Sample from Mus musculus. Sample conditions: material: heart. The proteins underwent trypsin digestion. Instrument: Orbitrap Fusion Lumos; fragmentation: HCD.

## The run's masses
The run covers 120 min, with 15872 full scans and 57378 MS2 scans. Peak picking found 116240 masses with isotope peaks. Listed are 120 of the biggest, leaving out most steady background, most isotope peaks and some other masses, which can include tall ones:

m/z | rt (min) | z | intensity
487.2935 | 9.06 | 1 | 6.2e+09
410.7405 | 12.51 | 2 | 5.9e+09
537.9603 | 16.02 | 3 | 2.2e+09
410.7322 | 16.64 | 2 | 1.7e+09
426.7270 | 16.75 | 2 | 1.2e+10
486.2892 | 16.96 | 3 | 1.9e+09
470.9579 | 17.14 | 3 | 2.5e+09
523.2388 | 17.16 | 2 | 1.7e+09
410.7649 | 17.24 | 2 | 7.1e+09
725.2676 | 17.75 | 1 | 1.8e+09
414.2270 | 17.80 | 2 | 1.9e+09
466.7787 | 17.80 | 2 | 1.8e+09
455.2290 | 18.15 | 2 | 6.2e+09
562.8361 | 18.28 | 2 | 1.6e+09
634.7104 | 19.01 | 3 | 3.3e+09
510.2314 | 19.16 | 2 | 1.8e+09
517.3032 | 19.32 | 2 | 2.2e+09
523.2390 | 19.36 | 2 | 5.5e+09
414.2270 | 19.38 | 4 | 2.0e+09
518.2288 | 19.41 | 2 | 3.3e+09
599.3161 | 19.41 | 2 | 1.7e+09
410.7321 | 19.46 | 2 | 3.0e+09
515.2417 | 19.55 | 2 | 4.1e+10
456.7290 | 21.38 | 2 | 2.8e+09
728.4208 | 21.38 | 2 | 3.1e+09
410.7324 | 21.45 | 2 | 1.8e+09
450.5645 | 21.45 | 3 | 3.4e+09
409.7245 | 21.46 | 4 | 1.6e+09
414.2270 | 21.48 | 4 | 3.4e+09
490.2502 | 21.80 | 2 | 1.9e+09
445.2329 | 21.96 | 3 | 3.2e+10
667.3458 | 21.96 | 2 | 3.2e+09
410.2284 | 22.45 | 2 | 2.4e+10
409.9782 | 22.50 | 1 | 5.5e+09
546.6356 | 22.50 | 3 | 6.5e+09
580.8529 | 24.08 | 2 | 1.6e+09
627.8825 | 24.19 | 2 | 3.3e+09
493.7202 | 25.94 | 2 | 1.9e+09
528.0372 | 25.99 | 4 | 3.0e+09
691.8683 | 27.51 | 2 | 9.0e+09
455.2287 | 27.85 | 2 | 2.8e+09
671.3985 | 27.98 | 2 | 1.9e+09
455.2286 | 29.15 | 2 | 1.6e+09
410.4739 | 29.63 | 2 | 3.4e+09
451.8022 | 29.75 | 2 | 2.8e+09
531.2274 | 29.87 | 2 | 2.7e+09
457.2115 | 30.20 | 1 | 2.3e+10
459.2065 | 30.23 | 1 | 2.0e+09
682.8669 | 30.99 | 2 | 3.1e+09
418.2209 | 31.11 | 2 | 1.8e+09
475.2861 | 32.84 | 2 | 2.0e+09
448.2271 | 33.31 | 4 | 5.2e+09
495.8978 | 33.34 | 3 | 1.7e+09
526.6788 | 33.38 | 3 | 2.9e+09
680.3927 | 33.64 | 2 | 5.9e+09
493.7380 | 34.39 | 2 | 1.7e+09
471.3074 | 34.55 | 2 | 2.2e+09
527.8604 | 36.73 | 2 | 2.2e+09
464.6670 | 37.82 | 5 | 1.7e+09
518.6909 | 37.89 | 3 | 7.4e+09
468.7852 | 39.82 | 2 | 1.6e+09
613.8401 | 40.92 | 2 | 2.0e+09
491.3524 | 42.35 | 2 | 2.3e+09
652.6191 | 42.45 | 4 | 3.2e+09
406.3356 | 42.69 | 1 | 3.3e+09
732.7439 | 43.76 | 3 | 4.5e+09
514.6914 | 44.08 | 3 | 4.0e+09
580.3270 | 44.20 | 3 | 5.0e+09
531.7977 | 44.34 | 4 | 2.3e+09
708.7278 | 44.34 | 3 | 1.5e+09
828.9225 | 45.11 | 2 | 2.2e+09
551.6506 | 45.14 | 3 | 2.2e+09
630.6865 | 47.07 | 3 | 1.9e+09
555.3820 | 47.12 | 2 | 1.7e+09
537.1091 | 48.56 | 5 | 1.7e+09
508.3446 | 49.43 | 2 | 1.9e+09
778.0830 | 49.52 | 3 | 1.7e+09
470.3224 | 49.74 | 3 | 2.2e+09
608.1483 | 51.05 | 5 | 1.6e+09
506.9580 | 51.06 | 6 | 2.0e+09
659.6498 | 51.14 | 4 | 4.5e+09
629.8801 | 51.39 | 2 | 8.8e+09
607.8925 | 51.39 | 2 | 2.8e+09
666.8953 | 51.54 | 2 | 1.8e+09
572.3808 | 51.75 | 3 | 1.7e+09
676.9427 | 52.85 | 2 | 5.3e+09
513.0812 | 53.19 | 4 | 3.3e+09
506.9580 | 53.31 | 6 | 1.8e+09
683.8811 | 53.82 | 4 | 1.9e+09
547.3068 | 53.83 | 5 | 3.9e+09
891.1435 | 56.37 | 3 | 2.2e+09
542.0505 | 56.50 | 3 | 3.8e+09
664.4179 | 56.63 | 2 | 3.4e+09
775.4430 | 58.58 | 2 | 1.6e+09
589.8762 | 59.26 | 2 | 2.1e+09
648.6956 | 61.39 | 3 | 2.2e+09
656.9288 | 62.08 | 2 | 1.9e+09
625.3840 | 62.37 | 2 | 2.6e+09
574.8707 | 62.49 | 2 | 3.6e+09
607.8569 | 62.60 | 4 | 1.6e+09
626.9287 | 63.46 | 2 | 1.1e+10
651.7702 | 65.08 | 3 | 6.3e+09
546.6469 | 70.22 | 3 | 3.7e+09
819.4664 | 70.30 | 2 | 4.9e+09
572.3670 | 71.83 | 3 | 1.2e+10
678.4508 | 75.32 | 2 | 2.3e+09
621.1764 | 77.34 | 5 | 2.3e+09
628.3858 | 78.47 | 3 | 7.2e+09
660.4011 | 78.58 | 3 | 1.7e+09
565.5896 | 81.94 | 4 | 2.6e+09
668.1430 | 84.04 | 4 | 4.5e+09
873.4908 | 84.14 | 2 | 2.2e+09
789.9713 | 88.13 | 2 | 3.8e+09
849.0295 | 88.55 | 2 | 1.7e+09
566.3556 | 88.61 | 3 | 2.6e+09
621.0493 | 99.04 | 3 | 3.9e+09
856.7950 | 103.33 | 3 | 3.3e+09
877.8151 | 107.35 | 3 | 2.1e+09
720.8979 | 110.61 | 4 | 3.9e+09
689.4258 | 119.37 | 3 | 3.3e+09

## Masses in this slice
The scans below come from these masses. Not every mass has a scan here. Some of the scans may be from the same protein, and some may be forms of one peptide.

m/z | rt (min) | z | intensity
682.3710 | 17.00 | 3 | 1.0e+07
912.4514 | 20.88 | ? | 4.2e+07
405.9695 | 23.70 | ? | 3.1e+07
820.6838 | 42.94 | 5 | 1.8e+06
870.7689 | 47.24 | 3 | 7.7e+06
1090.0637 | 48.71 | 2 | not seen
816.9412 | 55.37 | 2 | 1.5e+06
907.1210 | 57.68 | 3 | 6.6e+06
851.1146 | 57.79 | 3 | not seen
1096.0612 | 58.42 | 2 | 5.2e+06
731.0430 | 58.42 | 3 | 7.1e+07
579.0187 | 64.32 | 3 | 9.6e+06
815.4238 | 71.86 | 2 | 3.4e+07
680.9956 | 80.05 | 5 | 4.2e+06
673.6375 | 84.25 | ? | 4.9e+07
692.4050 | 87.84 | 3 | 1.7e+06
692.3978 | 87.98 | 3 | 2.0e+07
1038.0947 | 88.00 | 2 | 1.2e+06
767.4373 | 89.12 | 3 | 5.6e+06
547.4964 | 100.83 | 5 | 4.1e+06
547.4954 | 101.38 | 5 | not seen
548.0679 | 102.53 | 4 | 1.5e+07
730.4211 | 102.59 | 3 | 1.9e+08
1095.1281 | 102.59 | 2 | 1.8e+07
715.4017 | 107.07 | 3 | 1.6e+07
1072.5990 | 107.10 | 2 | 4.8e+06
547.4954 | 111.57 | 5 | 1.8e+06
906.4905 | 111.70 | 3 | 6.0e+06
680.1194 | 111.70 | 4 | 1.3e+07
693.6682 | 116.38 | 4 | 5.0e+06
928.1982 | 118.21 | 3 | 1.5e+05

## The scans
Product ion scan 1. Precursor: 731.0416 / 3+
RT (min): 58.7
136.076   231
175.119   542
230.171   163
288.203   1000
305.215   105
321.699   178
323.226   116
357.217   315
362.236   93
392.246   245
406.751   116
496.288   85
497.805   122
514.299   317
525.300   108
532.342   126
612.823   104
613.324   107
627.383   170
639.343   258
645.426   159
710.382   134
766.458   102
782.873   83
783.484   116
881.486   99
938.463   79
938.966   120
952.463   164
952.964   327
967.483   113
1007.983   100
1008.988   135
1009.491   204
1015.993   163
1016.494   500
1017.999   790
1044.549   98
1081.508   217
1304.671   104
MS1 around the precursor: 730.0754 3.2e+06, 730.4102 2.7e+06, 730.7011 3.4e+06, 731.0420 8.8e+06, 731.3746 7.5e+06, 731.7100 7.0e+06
Identified fragments: 175.12 y1 +R, 288.20 y2 +L, 514.30 y4 +PE, 627.38 y5 +I, 783.48 y6 +R, 392.25 y6^2, 612.82 y9^2 +YYD, 362.24 b1 +[TMTpro]-G, 525.30 b2 +Y, 639.34 b3 +N, 710.38 b4 +A, 967.48 b6 +QE, 782.87 b10^2, 952.46 b13^2 +IPE, 496.29 y4-H2O, 766.46 y6-NH3, 881.49 y7-NH3, 1044.55 y8-NH3, 136.08 immonium Y, 305.22 intact tag, 613.32 y9^2+i, 952.96 b13^2+i
Ranked matches:
* [TMTpro]-GYNAQEYYDRIPELR: very high
From: Glycogen phosphorylase, muscle form (Pygm, Q9WUB3)

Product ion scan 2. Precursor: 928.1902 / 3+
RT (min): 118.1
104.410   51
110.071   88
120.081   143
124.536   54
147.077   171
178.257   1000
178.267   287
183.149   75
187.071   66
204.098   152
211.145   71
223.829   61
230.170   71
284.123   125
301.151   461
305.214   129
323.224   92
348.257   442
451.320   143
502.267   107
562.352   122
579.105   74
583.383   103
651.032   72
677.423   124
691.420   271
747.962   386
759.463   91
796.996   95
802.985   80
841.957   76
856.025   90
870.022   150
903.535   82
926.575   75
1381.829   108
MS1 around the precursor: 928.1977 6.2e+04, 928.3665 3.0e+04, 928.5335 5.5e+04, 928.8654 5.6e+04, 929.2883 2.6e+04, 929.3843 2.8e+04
Identified fragments: 147.08 y1 +Q, 204.10 y2 +G, 301.15 y3 +P, 583.38 b5^2, 1381.83 b7 +SE, 691.42 b7^2, 747.96 b8^2 +L, 870.02 b10^2 +PF, 187.07 y2-NH3, 284.12 y3-NH3, 502.27 int. PLYQ, 120.08 immonium F, 305.21 intact tag
Ranked matches:
* [TMTpro]-LK[TMTpro]APFSELPFLPLYQEPGQ: high
From: Isoform 2 of Nuclear receptor-interacting protein 2 (Nrip2, Q9JHR9-2)

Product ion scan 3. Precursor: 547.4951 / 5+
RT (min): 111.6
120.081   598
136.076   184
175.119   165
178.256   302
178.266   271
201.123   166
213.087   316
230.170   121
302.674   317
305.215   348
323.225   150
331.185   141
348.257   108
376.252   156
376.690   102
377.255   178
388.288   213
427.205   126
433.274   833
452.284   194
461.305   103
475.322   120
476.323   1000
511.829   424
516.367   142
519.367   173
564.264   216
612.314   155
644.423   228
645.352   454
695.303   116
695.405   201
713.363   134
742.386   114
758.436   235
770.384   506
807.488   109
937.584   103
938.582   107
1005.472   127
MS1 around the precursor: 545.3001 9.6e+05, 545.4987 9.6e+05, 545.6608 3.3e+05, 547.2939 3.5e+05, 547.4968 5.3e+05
Identified fragments: 175.12 y1 +R, 427.21 y3 +HD, 564.26 y4 +H, 695.30 y5 +M, 433.27 b1 +[TMTpro]-Q, 645.35 b3 +PD, 758.44 b4 +L, 1005.47 y8-CH4SO, 695.41 int. FK[TMTpro]D, 120.08 immonium F, 305.22 intact tag
Ranked matches:
* [TMTpro]-QPDLFK[TMTpro]DIVNM[Oxidation]LMHHDR: high
From: Glycogen phosphorylase, muscle form (Pygm, Q9WUB3)

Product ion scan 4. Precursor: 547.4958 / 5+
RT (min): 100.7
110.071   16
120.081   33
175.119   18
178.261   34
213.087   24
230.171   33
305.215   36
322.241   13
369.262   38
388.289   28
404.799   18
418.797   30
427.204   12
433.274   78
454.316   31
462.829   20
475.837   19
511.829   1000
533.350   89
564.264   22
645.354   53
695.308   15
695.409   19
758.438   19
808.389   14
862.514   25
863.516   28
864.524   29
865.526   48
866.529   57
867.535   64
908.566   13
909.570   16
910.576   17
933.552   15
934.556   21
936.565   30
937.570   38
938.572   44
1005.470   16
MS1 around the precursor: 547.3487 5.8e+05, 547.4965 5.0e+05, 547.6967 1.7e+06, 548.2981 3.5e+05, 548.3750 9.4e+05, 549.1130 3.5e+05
Same precursor as scan 3, but 11 min earlier. Recurring here: that scan's b1, b3, b4, y1, y3, y4 and y5.
Identified fragments: 175.12 y1 +R, 427.20 y3 +HD, 564.26 y4 +H, 695.31 y5 +M, 808.39 y6 +L, 433.27 b1 +[TMTpro]-Q, 645.35 b3 +PD, 758.44 b4 +L, 1005.47 y8-CH4SO, 110.07 immonium H, 120.08 immonium F, 305.22 intact tag
Ranked matches:
* [TMTpro]-QPDLFK[TMTpro]DIVNM[Oxidation]LMHHDR: high
From: Glycogen phosphorylase, muscle form (Pygm, Q9WUB3)

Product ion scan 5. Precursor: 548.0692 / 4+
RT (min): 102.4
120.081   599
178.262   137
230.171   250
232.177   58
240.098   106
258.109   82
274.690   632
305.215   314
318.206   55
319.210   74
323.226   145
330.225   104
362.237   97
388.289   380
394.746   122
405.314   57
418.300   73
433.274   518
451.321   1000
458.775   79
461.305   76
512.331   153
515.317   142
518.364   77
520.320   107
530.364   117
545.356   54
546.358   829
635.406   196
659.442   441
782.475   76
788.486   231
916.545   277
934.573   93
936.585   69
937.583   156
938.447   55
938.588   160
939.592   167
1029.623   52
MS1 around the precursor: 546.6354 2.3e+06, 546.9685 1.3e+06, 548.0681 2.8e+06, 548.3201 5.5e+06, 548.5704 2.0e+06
Identified fragments: 451.32 y1 +K[TMTpro], 274.69 y2^2 +P, 635.41 y3 +S, 318.21 y3^2, 782.48 y4 +F, 433.27 b1 +[TMTpro]-Q, 546.36 b2 +I, 659.44 b3 +I, 788.49 b4 +E, 916.55 b5 +Q, 1029.62 b6 +L, 530.36 y2-H2O, 518.36 a2, 240.10 int. EQ-H2O, 258.11 int. EQ, 120.08 immonium F, 305.22 intact tag
Ranked matches:
* [TMTpro]-QIIEQLSSGFFSPK[TMTpro]: very high
From: Glycogen phosphorylase, muscle form (Pygm, Q9WUB3)

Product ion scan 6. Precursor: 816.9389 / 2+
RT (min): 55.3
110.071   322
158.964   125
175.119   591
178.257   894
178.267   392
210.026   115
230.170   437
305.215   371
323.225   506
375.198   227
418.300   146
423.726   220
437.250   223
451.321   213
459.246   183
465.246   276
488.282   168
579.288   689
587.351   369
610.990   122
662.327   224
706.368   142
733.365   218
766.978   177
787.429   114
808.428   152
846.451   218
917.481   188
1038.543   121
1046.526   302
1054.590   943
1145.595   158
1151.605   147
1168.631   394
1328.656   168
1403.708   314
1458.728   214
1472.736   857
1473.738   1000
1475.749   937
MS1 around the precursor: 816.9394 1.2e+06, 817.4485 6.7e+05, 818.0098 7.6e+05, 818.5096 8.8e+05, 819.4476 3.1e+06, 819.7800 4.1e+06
Identified fragments: 175.12 y1 +R, 375.20 y3 +AE, 488.28 y4 +I, 587.35 y5 +V, 787.43 y7 +AE, 1054.59 y10 +PGL, 1168.63 y11 +N, 465.25 b1 +[TMTpro]-C[Carbamidomethyl], 579.29 b2 +N, 733.37 b4 +PG, 846.45 b5 +L, 917.48 b6 +A, 1046.53 b7 +E, 1145.60 b8 +V, 1151.61 y11-NH3, 437.25 a1, 808.43 precursor-NH3^2, 305.22 intact tag
Ranked matches:
* [TMTpro]-C[Carbamidomethyl]NPGLAEVIAER: very high
From: Glycogen phosphorylase, muscle form (Pygm, Q9WUB3)

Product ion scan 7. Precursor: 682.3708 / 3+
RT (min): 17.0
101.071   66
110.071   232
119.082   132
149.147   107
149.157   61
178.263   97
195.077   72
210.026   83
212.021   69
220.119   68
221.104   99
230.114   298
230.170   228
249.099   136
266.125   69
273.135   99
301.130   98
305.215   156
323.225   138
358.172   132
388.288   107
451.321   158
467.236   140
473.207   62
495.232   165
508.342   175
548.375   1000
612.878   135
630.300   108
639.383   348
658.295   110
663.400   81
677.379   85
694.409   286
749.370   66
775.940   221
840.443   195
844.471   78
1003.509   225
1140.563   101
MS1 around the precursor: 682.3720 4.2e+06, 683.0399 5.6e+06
Identified fragments: 451.32 y1 +K[TMTpro], 548.38 y2 +P, 663.40 y3 +D, 612.88 y5^2 +EK[TMTpro], 694.41 y6^2 +Y, 775.94 y7^2 +Y, 844.47 y8^2 +H, 230.11 b2 +TQ, 358.17 b3 +Q, 495.23 b4 +H, 658.30 b5 +Y, 749.37 b9^2, 467.24 a4, 630.30 a5, 266.13 int. QH, 273.14 int. HY-CO, 301.13 int. HY, 677.38 int. EK[TMTpro]D, 840.44 int. YEK[TMTpro]D, 101.07 immonium Q, 110.07 immonium H, 305.22 intact tag
Ranked matches:
* TQQHYYEK[TMTpro]DPK[TMTpro]: very high
From: Glycogen phosphorylase, muscle form (Pygm, Q9WUB3)

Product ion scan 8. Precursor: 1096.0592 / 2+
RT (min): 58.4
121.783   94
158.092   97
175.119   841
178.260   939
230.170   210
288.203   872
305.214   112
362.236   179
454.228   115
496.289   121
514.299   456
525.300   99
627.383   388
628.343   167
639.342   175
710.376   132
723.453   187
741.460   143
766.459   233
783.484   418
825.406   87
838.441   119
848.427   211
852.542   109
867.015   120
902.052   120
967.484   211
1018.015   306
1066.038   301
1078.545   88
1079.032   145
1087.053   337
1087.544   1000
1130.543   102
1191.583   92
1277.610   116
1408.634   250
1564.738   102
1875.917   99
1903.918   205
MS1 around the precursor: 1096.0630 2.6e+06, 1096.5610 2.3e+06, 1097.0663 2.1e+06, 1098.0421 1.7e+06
Same neutral mass as scan 1, at another charge and at about the same time. Shared peaks include that scan's b3, b4, b6, y1, y2, y4, y5 and y6.
Identified fragments: 175.12 y1 +R, 288.20 y2 +L, 514.30 y4 +PE, 627.38 y5 +I, 783.48 y6 +R, 362.24 b1 +[TMTpro]-G, 525.30 b2 +Y, 639.34 b3 +N, 710.38 b4 +A, 838.44 b5 +Q, 967.48 b6 +E, 1130.54 b7 +Y, 1408.63 b9 +YD, 1564.74 b10 +R, 1903.92 b13 +IPE, 158.09 y1-NH3, 496.29 y4-H2O, 766.46 y6-NH3, 825.41 y13-NH3^2, 1875.92 a13, 1087.05 precursor-H2O^2, 1087.54 precursor-NH3^2, 305.21 intact tag
Ranked matches:
* [TMTpro]-GYNAQEYYDRIPELR: very high
From: Glycogen phosphorylase, muscle form (Pygm, Q9WUB3)

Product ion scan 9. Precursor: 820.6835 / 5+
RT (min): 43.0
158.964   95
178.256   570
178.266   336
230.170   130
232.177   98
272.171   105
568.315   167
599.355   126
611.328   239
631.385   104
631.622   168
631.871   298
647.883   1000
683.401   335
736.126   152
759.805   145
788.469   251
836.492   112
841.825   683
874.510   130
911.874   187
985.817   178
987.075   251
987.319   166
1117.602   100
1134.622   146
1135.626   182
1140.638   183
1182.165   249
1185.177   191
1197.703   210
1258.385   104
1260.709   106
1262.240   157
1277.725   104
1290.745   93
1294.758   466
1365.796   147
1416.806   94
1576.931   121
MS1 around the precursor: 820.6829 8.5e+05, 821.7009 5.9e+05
Identified fragments: no assignments
Ranked matches: no confident match

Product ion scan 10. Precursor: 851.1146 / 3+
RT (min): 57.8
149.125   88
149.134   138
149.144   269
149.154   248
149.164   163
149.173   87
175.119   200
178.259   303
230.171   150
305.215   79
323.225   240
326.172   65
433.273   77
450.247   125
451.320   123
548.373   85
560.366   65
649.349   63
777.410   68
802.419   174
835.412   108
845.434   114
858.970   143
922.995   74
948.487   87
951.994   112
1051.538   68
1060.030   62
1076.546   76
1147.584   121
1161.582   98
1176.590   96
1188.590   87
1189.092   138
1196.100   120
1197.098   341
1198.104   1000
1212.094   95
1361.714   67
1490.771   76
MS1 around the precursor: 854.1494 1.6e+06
Identified fragments: 175.12 y1 +R, 450.25 y3 +FQ, 835.41 y6 +QQE, 948.49 y7 +L, 1076.55 y8 +Q, 1147.58 y9 +A, 1361.71 y11 +TL, 1490.77 y12 +E, 951.99 y15^2 +QQR, 1060.03 y17^2 +SE, 433.27 b1 +[TMTpro]-Q, 649.35 b3 +SE, 777.41 b4 +Q, 802.42 b11^2, 858.97 b12^2 +L, 923.00 b13^2 +Q, 1051.54 b15^2 +QE, 1189.09 b17^2 +FQ, 845.43 precursor-NH3^3, 305.22 intact tag
Ranked matches:
* [TMTpro]-QSEQQRETLAQLQQEFQR: very high
From: Prefoldin subunit 6 (Pfdn6, Q03958)

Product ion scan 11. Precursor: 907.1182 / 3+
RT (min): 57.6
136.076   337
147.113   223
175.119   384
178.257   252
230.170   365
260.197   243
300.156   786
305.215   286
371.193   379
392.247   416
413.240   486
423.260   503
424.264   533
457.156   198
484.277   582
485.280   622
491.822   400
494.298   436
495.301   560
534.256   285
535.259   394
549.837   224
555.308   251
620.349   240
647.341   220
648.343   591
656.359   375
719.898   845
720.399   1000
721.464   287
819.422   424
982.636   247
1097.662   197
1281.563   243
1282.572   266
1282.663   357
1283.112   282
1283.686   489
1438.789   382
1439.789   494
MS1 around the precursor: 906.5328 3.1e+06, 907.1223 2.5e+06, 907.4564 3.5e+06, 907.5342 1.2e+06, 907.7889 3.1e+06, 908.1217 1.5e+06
Identified fragments: 175.12 y1 +R, 982.64 y5, 491.82 y5^2, 1097.66 y6 +D, 1438.79 y9 +PED, 719.90 y9^2, 392.25 b1 +[TMTpro]-S, 555.31 b2 +Y, 656.36 b3 +T, 819.42 b4 +Y, 1281.56 b8, 457.16 int. DPED, 136.08 immonium Y, 305.22 intact tag, 720.40 y9^2+i, 1282.57 b8+i, 1439.79 y9+i
Ranked matches:
* [TMTpro]-SYTYMESDPEDDVYLK[TMTpro]R: very high
From: Large ribosomal subunit protein uL1m (Mrpl1, Q99N96)

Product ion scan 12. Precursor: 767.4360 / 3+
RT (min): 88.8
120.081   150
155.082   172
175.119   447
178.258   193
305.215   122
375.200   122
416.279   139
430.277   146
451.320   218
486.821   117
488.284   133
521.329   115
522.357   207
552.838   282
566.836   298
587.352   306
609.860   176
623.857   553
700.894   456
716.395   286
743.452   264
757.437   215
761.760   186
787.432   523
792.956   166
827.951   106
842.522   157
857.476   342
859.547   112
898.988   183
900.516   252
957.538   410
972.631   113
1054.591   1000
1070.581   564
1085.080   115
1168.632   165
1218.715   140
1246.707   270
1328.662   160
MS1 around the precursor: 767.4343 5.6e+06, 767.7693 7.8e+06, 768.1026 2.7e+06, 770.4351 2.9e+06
Against scan 6, this peptide measures about 667.42 Da heavier. Shared peaks include that scan's y1, y3, y4, y5, y7, y10 and y11. Shifted by that mass: that scan's b2 to 1246.71 (b7 here).
Identified fragments: 175.12 y1 +R, 375.20 y3 +AE, 488.28 y4 +I, 587.35 y5 +V, 716.40 y6 +E, 787.43 y7 +A, 900.52 y8 +L, 957.54 y9 +G, 1054.59 y10 +P, 1168.63 y11 +N, 1328.66 y12 +C[Carbamidomethyl], 859.55 b4, 430.28 b4^2, 972.63 b5 +L, 486.82 b5^2, 566.84 b6^2 +C[Carbamidomethyl], 1246.71 b7 +N, 623.86 b7^2, 700.89 b9^2 +PG, 757.44 b10^2 +L, 792.96 b11^2 +A, 857.48 b12^2 +E, 743.45 b3-NH3, 842.52 b4-NH3, 1218.72 a7, 761.76 precursor-NH3^3, 155.08 int. PG, 305.22 intact tag
Ranked matches:
* [TMTpro]-RWLVLC[Carbamidomethyl]NPGLAEVIAER: very high
From: Glycogen phosphorylase, muscle form (Pygm, Q9WUB3)

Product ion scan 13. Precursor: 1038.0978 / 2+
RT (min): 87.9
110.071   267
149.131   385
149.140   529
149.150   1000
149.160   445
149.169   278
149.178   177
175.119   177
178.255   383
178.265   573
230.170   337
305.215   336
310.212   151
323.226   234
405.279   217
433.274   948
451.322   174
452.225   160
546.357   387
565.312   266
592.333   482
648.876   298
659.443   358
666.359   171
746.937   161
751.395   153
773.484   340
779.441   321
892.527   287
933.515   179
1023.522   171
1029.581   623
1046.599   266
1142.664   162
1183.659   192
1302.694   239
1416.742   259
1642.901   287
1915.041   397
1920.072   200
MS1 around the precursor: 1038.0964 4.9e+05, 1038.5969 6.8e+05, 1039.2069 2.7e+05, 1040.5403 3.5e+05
Identified fragments: 175.12 y1 +R, 452.23 y3 +YN, 565.31 y4 +L, 666.36 y5 +T, 779.44 y6 +I, 892.53 y7 +I, 1029.58 y8 +H, 1142.66 y9 +L, 1302.69 y10 +C[Carbamidomethyl], 1416.74 y11 +N, 1642.90 y13 +LL, 433.27 b1 +[TMTpro]-Q, 546.36 b2 +L, 659.44 b3 +L, 773.48 b4 +N, 933.52 b5 +C[Carbamidomethyl], 1046.60 b6 +L, 1183.66 b7 +H, 592.33 b7^2, 648.88 b8^2 +I, 746.94 b10-H2O^2, 405.28 a1, 110.07 immonium H, 305.22 intact tag
Ranked matches:
* [TMTpro]-QLLNC[Carbamidomethyl]LHIITLYNR: very high
From: Glycogen phosphorylase, muscle form (Pygm, Q9WUB3) (or a close relative)

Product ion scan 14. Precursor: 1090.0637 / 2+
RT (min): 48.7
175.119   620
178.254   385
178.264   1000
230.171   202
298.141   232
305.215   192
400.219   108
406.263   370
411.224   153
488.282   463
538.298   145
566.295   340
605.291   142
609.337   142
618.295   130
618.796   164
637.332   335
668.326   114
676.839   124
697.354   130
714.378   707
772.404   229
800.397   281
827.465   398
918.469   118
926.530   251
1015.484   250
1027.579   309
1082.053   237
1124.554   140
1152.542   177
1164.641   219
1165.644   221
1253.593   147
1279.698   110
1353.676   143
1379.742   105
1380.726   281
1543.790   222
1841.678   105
Identified fragments: 175.12 y1 +R, 488.28 y4 +ALE, 714.38 y6 +PE, 827.47 y7 +L, 926.53 y8 +V, 1027.58 y9 +T, 1164.64 y10 +H, 1379.74 y12 +TN, 406.26 b1 +[TMTpro]-T, 566.30 b2 +C[Carbamidomethyl], 637.33 b3 +A, 800.40 b4 +Y, 1015.48 b6 +TN, 1152.54 b7 +H, 1253.59 b8 +T, 676.84 b9^2 +V, 400.22 y3-NH3, 697.35 y6-NH3, 618.30 b8-H2O^2, 668.33 b9-NH3^2, 538.30 a2, 609.34 a3, 772.40 a4, 1124.55 a7, 298.14 int. PEA, 411.22 int. LPEA, 305.22 intact tag, 618.80 b8-H2O^2+i, 1165.64 y10+i
Ranked matches:
* [TMTpro]-TC[Carbamidomethyl]AYTNHTVLPEALER: very high
From: Glycogen phosphorylase, muscle form (Pygm, Q9WUB3) (or a close relative)

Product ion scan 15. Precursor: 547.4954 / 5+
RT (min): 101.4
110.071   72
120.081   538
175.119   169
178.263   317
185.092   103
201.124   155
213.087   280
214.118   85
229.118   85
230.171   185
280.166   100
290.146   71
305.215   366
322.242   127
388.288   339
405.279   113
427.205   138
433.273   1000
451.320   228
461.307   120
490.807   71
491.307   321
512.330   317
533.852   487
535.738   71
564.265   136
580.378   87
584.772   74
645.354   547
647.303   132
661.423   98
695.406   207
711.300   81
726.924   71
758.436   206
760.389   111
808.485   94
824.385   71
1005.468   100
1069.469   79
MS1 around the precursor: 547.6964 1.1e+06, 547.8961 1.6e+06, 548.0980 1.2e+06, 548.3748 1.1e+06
Same precursor as scan 3, but 10 min earlier. A modification may sit on another residue here, which would move the fragments between the two sites. The peaks in common include scan 3's b1, b3, b4, y1, y3 and y4.
Identified fragments: 175.12 y1 +R, 290.15 y2 +D, 427.21 y3 +H, 564.27 y4 +H, 711.30 y5 +M[Oxidation], 824.39 y6 +L, 1069.47 y8 +NM, 584.77 y9^2 +V, 433.27 b1 +[TMTpro]-Q, 645.35 b3 +PD, 758.44 b4 +L, 726.92 b7^2 +FK[TMTpro]D, 647.30 y5-CH4SO, 760.39 y6-CH4SO, 1005.47 y8-CH4SO, 405.28 a1, 185.09 int. PD-CO, 201.12 int. DL-CO, 213.09 int. PD, 214.12 int. VN, 229.12 int. DL, 580.38 int. FK[TMTpro], 661.42 int. K[TMTpro]DI, 695.41 int. FK[TMTpro]D, 808.49 int. DLFK[TMTpro], 110.07 immonium H, 120.08 immonium F, 305.22 intact tag
Ranked matches:
* [TMTpro]-QPDLFK[TMTpro]DIVNMLM[Oxidation]HHDR: very high
From: Glycogen phosphorylase, muscle form (Pygm, Q9WUB3)

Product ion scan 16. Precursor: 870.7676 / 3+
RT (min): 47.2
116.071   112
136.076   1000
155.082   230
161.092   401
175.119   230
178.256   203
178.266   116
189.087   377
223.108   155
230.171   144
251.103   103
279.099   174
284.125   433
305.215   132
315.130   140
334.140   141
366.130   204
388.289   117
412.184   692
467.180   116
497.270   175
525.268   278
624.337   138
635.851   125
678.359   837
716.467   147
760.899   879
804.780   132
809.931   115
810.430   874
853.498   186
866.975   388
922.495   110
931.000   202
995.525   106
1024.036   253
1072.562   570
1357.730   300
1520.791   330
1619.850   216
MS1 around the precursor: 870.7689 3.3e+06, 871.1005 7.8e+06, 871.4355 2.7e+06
Identified fragments: 175.12 y1 +R, 678.36 y6, 635.85 y8^2 +C[Carbamidomethyl]K[TMTpro], 1357.73 y9 +S, 1520.79 y10 +Y, 760.90 y10^2, 1619.85 y11 +V, 810.43 y11^2, 866.98 y12^2 +I, 931.00 y13^2 +Q, 995.53 y14^2 +E, 1024.04 y15^2 +G, 1072.56 y16^2 +P, 189.09 b2 +TS, 467.18 b4 +YD, 922.50 y13-NH3^2, 334.14 b3-H2O, 161.09 a2, 155.08 int. PG, 223.11 int. SY-CO, 251.10 int. SY, 279.10 int. YD, 284.13 int. PGE, 315.13 int. GEQ, 366.13 int. SYD, 412.18 int. PGEQ, 525.27 int. PGEQI, 624.34 int. PGEQIV, 136.08 immonium Y, 305.22 intact tag
Ranked matches:
* TSYDPGEQIVYSC[Carbamidomethyl]K[TMTpro]PGYVSR: very high
From: Beta-2-glycoprotein 1 (Apoh, Q01339)

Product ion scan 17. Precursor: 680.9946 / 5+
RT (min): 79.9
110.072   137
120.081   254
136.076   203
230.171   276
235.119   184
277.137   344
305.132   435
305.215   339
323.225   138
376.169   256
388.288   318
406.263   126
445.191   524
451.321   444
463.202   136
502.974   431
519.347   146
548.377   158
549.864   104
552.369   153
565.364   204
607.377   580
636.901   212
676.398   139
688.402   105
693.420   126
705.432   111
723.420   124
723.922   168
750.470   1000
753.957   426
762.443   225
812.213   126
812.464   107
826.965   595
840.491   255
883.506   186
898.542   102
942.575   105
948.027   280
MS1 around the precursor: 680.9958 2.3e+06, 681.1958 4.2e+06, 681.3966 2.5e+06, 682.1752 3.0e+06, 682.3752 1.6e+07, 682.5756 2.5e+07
Identified fragments: 451.32 y1 +K[TMTpro], 565.36 y2 +N, 693.42 y3 +Q, 840.49 y4 +F, 636.90 y5^2 +K[TMTpro], 705.43 y6^2 +H, 753.96 y7^2 +P, 502.97 y7^3, 406.26 b1 +[TMTpro]-T, 519.35 b2 +I, 549.86 b4^2 +FK[TMTpro], 607.38 b5^2 +D, 762.44 b7^2 +FY, 826.97 b8^2 +E, 883.51 b9^2 +L, 948.03 b10^2 +E, 676.40 y3-NH3, 235.12 int. PH, 110.07 immonium H, 120.08 immonium F, 136.08 immonium Y, 305.22 intact tag
Ranked matches:
* [TMTpro]-TIFK[TMTpro]DFYELEPHK[TMTpro]FQNK[TMTpro]: very high
From: Glycogen phosphorylase, muscle form (Pygm, Q9WUB3)

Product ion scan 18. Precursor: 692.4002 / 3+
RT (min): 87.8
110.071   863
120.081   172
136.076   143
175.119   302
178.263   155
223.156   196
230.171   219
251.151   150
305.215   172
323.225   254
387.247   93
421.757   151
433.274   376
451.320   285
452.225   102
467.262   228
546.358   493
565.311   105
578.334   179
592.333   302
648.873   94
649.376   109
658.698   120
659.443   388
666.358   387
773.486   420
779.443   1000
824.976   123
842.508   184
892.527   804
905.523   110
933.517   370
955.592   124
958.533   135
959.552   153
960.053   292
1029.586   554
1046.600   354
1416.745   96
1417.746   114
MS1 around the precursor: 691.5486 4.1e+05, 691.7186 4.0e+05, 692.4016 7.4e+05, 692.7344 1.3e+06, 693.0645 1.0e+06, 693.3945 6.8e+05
The same neutral mass as scan 13, at another charge and at about the same time. The peaks in common include scan 13's y1, y3, y4, y5, y6, y7, y8 and y11.
Identified fragments: 175.12 y1 +R, 452.23 y3 +YN, 565.31 y4 +L, 666.36 y5 +T, 779.44 y6 +I, 892.53 y7 +I, 1029.59 y8 +H, 1416.75 y11 +NC[Carbamidomethyl]L, 433.27 b1 +[TMTpro]-Q, 546.36 b2 +L, 659.44 b3 +L, 773.49 b4 +N, 933.52 b5 +C[Carbamidomethyl], 1046.60 b6 +L, 592.33 b7^2 +H, 648.87 b8^2 +I, 905.52 a5, 223.16 int. LH-CO, 251.15 int. LH, 110.07 immonium H, 136.08 immonium Y, 305.22 intact tag, 649.38 b8^2+i, 1417.75 y11+i
Ranked matches:
* [TMTpro]-QLLNC[Carbamidomethyl]LHIITLYNR: very high
From: Glycogen phosphorylase, muscle form (Pygm, Q9WUB3) (or a close relative)

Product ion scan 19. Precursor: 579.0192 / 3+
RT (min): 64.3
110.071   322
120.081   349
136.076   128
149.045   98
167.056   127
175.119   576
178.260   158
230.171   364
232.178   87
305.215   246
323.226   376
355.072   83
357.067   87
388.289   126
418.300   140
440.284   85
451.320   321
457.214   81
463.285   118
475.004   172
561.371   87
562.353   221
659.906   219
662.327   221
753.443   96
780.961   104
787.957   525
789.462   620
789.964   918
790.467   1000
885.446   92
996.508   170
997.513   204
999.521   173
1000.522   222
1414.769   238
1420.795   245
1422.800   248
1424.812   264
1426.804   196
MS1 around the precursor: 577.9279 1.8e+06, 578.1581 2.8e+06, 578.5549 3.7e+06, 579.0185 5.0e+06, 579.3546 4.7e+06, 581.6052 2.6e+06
Identified fragments: 175.12 y1 +R, 885.45 y7, 418.30 b1 +[TMTpro]-L, 659.91 b6^2, 780.96 b8^2 +LE, 120.08 immonium F, 136.08 immonium Y, 305.22 intact tag
Ranked matches:
* [TMTpro]-LK[TMTpro]FSAYLER: very high
From: Glycogen phosphorylase, muscle form (Pygm, Q9WUB3)

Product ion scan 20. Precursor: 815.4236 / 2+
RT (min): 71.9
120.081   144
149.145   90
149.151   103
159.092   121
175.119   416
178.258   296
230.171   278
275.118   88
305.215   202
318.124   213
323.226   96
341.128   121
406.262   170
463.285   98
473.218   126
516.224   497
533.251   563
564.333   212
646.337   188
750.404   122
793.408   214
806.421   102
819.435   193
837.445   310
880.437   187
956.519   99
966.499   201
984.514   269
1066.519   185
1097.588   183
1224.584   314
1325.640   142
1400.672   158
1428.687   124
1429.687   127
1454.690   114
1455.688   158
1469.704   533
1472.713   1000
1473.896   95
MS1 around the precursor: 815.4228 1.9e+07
Identified fragments: 175.12 y1 +R, 533.25 y4 +PTC[Carbamidomethyl], 646.34 y5 +L, 793.41 y6 +F, 880.44 y7 +S, 1066.52 y8 +W, 1224.58 y10 +GT, 406.26 b1 +[TMTpro]-T, 463.29 b2 +G, 564.33 b3 +T, 837.45 b5 +WS, 984.51 b6 +F, 1097.59 b7 +L, 318.12 y2-NH3, 516.22 y4-NH3, 819.44 b5-H2O, 966.50 b6-H2O, 956.52 a6, 806.42 precursor-H2O^2, 120.08 immonium F, 159.09 immonium W, 305.22 intact tag
Ranked matches:
* [TMTpro]-TGTWSFLPTC[Carbamidomethyl]R: very high
From: Beta-2-glycoprotein 1 (Apoh, Q01339)

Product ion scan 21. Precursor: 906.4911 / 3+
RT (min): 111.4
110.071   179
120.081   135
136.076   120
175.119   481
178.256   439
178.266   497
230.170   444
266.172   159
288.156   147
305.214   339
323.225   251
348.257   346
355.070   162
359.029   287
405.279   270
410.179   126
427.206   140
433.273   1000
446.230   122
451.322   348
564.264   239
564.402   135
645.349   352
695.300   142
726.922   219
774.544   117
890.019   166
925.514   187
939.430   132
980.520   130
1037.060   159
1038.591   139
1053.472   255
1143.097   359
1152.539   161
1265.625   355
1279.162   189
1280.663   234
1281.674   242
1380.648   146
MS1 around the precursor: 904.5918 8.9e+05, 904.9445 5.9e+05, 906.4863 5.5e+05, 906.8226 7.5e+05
Relative to scan 3, the neutral mass is about 15.99 Da lighter. The peaks in common include scan 3's b1, b3, y1, y3, y4 and y5.
Identified fragments: 175.12 y1 +R, 427.21 y3 +HD, 564.26 y4 +H, 695.30 y5 +M, 939.43 y7 +ML, 1053.47 y8 +N, 1152.54 y9 +V, 1265.63 y10 +I, 1380.65 y11 +D, 980.52 y13^2 +FK[TMTpro], 1037.06 y14^2 +L, 1143.10 y16^2 +PD, 433.27 b1 +[TMTpro]-Q, 645.35 b3 +PD, 726.92 b7^2, 890.02 b10^2 +IVN, 410.18 y3-NH3, 405.28 a1, 110.07 immonium H, 120.08 immonium F, 305.21 intact tag
Ranked matches:
* [TMTpro]-QPDLFK[TMTpro]DIVNMLMHHDR: very high
From: Glycogen phosphorylase, muscle form (Pygm, Q9WUB3)

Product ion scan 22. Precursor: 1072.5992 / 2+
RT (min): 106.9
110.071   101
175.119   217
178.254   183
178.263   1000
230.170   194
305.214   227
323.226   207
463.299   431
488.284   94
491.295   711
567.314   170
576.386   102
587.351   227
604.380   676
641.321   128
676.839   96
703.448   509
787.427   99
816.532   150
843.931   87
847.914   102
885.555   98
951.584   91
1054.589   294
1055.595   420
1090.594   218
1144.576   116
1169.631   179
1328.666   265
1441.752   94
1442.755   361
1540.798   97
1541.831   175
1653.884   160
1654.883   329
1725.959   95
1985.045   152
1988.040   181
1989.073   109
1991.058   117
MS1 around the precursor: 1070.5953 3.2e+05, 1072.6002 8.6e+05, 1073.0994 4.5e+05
Compared with scan 12, the neutral mass is about 156.10 Da lighter. The peaks in common include scan 12's y1, y4, y5, y7, y10 and y12. Shifted by that mass: scan 12's b4 to 703.45 (b3 here), b5 to 816.53 (b4 here), b7 to 1090.59 (b6 here).
Identified fragments: 175.12 y1 +R, 488.28 y4 +IAE, 587.35 y5 +V, 787.43 y7 +AE, 1054.59 y10 +PGL, 1328.67 y12 +C[Carbamidomethyl]N, 1441.75 y13 +L, 1653.88 y15 +LV, 491.30 b1 +[TMTpro]-W, 604.38 b2 +L, 703.45 b3 +V, 816.53 b4 +L, 1090.59 b6 +C[Carbamidomethyl]N, 463.30 a1, 576.39 a2, 567.31 int. PGLAEV, 305.21 intact tag
Ranked matches:
* [TMTpro]-WLVLC[Carbamidomethyl]NPGLAEVIAER: very high
From: Glycogen phosphorylase, muscle form (Pygm, Q9WUB3)

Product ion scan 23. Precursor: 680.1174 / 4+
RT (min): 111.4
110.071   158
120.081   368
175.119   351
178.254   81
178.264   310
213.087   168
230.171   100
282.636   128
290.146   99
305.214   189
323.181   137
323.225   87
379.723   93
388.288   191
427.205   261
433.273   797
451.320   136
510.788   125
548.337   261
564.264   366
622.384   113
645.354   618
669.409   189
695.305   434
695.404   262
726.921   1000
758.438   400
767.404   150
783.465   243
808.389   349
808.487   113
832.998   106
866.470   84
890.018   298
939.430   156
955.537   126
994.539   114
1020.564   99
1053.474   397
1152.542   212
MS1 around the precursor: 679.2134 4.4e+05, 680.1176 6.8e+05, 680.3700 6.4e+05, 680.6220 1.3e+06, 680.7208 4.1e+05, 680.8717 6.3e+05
The same neutral mass as scan 21, at another charge and at about the same time. Shared peaks include that scan's b10^2, y1, y3, y4, y5, y7, y8 and y9.
Identified fragments: 175.12 y1 +R, 290.15 y2 +D, 427.21 y3 +H, 564.26 y4 +H, 282.64 y4^2, 695.31 y5 +M, 808.39 y6 +L, 939.43 y7 +M, 1053.47 y8 +N, 1152.54 y9 +V, 433.27 b1 +[TMTpro]-Q, 645.35 b3 +PD, 758.44 b4 +L, 669.41 b6^2 +FK[TMTpro], 726.92 b7^2 +D, 783.47 b8^2 +I, 833.00 b9^2 +V, 890.02 b10^2 +N, 955.54 b11^2 +M, 213.09 int. PD, 548.34 int. K[TMTpro]D, 695.40 int. FK[TMTpro]D, 808.49 int. DLFK[TMTpro], 1020.56 int. PDLFK[TMTpro]D, 110.07 immonium H, 120.08 immonium F, 305.21 intact tag
Ranked matches:
* [TMTpro]-QPDLFK[TMTpro]DIVNMLMHHDR: very high
From: Glycogen phosphorylase, muscle form (Pygm, Q9WUB3)

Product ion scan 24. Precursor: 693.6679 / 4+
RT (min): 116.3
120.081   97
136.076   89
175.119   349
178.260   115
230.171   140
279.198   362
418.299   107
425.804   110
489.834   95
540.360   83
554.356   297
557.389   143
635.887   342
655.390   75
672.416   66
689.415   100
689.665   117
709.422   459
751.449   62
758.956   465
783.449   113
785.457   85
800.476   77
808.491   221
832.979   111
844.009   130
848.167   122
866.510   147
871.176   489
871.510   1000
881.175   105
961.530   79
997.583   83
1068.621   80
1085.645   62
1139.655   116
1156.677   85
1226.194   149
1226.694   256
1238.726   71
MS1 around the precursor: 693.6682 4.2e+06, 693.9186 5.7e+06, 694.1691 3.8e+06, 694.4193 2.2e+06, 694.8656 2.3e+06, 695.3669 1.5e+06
Identified fragments: 175.12 y1 +R, 557.39 y4 +IIR, 279.20 y4^2, 672.42 y5 +D, 800.48 y6 +Q, 1085.65 y9 +ATL, 1156.68 y10 +A, 751.45 y13^2 +FVV, 832.98 y14^2 +Y, 961.53 y16^2 +QE, 785.46 y17^3 +K[TMTpro], 418.30 b1 +[TMTpro]-L, 425.80 b2^2 +K[TMTpro], 489.83 b3^2 +Q, 554.36 b4^2 +E, 635.89 b5^2 +Y, 709.42 b6^2 +F, 758.96 b7^2 +V, 808.49 b8^2 +V, 844.01 b9^2 +A, 866.51 b17^3, 540.36 y4-NH3, 655.39 y5-NH3, 783.45 y6-NH3, 997.58 y8-NH3, 1068.62 y9-NH3, 1139.66 y10-NH3, 1238.73 y11-NH3, 689.42 precursor-NH3^4, 120.08 immonium F, 136.08 immonium Y, 689.67 precursor-NH3^4+i
Ranked matches:
* [TMTpro]-LK[TMTpro]QEYFVVAATLQDIIRR: very high
From: Glycogen phosphorylase, muscle form (Pygm, Q9WUB3) (or a close relative)

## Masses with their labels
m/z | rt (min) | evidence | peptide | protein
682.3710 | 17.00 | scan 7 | TQQHYYEK[TMTpro]DPK[TMTpro] | Pygm
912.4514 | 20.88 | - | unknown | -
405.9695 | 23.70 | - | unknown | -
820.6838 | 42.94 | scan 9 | unknown | -
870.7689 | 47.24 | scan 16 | TSYDPGEQIVYSC[Carbamidomethyl]K[TMTpro]PGYVSR | Apoh
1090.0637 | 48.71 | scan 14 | [TMTpro]-TC[Carbamidomethyl]AYTNHTVLPEALER | Pygm (or a close relative)
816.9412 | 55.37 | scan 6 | [TMTpro]-C[Carbamidomethyl]NPGLAEVIAER | Pygm
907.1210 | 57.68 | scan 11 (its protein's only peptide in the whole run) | [TMTpro]-SYTYMESDPEDDVYLK[TMTpro]R | Mrpl1 (rests on one peptide)
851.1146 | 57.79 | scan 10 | [TMTpro]-QSEQQRETLAQLQQEFQR | Pfdn6
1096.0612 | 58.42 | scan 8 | [TMTpro]-GYNAQEYYDRIPELR | Pygm
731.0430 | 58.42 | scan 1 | [TMTpro]-GYNAQEYYDRIPELR | Pygm
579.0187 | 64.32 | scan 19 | [TMTpro]-LK[TMTpro]FSAYLER | Pygm
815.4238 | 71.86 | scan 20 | [TMTpro]-TGTWSFLPTC[Carbamidomethyl]R | Apoh
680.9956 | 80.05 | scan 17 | [TMTpro]-TIFK[TMTpro]DFYELEPHK[TMTpro]FQNK[TMTpro] | Pygm
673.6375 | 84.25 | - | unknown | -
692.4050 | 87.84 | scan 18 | [TMTpro]-QLLNC[Carbamidomethyl]LHIITLYNR | Pygm (or a close relative)
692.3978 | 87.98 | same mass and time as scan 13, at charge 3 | [TMTpro]-QLLNC[Carbamidomethyl]LHIITLYNR | Pygm (or a close relative)
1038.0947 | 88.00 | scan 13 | [TMTpro]-QLLNC[Carbamidomethyl]LHIITLYNR | Pygm (or a close relative)
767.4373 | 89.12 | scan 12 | [TMTpro]-RWLVLC[Carbamidomethyl]NPGLAEVIAER | Pygm
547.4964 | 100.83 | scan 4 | [TMTpro]-QPDLFK[TMTpro]DIVNM[Oxidation]LMHHDR | Pygm
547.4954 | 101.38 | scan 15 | [TMTpro]-QPDLFK[TMTpro]DIVNMLM[Oxidation]HHDR | Pygm
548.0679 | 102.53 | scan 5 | [TMTpro]-QIIEQLSSGFFSPK[TMTpro] | Pygm
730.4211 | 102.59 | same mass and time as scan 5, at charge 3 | [TMTpro]-QIIEQLSSGFFSPK[TMTpro] | Pygm
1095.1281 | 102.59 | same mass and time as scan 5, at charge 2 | [TMTpro]-QIIEQLSSGFFSPK[TMTpro] | Pygm
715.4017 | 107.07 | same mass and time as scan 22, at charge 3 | [TMTpro]-WLVLC[Carbamidomethyl]NPGLAEVIAER | Pygm
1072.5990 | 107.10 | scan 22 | [TMTpro]-WLVLC[Carbamidomethyl]NPGLAEVIAER | Pygm
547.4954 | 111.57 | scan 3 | [TMTpro]-QPDLFK[TMTpro]DIVNM[Oxidation]LMHHDR | Pygm
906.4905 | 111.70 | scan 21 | [TMTpro]-QPDLFK[TMTpro]DIVNMLMHHDR | Pygm
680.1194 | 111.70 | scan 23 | [TMTpro]-QPDLFK[TMTpro]DIVNMLMHHDR | Pygm
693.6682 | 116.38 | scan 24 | [TMTpro]-LK[TMTpro]QEYFVVAATLQDIIRR | Pygm (or a close relative)
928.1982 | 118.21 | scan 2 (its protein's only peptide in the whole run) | [TMTpro]-LK[TMTpro]APFSELPFLPLYQEPGQ | Nrip2 (rests on one peptide)

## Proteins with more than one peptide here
- Scans 1, 3, 4, 5, 6, 7, 8, 12, 13, 14, 15, 17, 18, 19, 21, 22, 23 and 24: 12 peptides of Glycogen phosphorylase, muscle form (Pygm, Q9WUB3). These scans cover residues 71-81, 294-311, 372-387, 467-483, 491-507, 544-552, 577-590 and 726-771 of its 842 residues. 3 of the peptides could also come from a close relative.
- Scans 16 and 20: 2 peptides of Beta-2-glycoprotein 1 (Apoh, Q01339). These scans cover residues 39-58 and 251-261 of its 345 residues.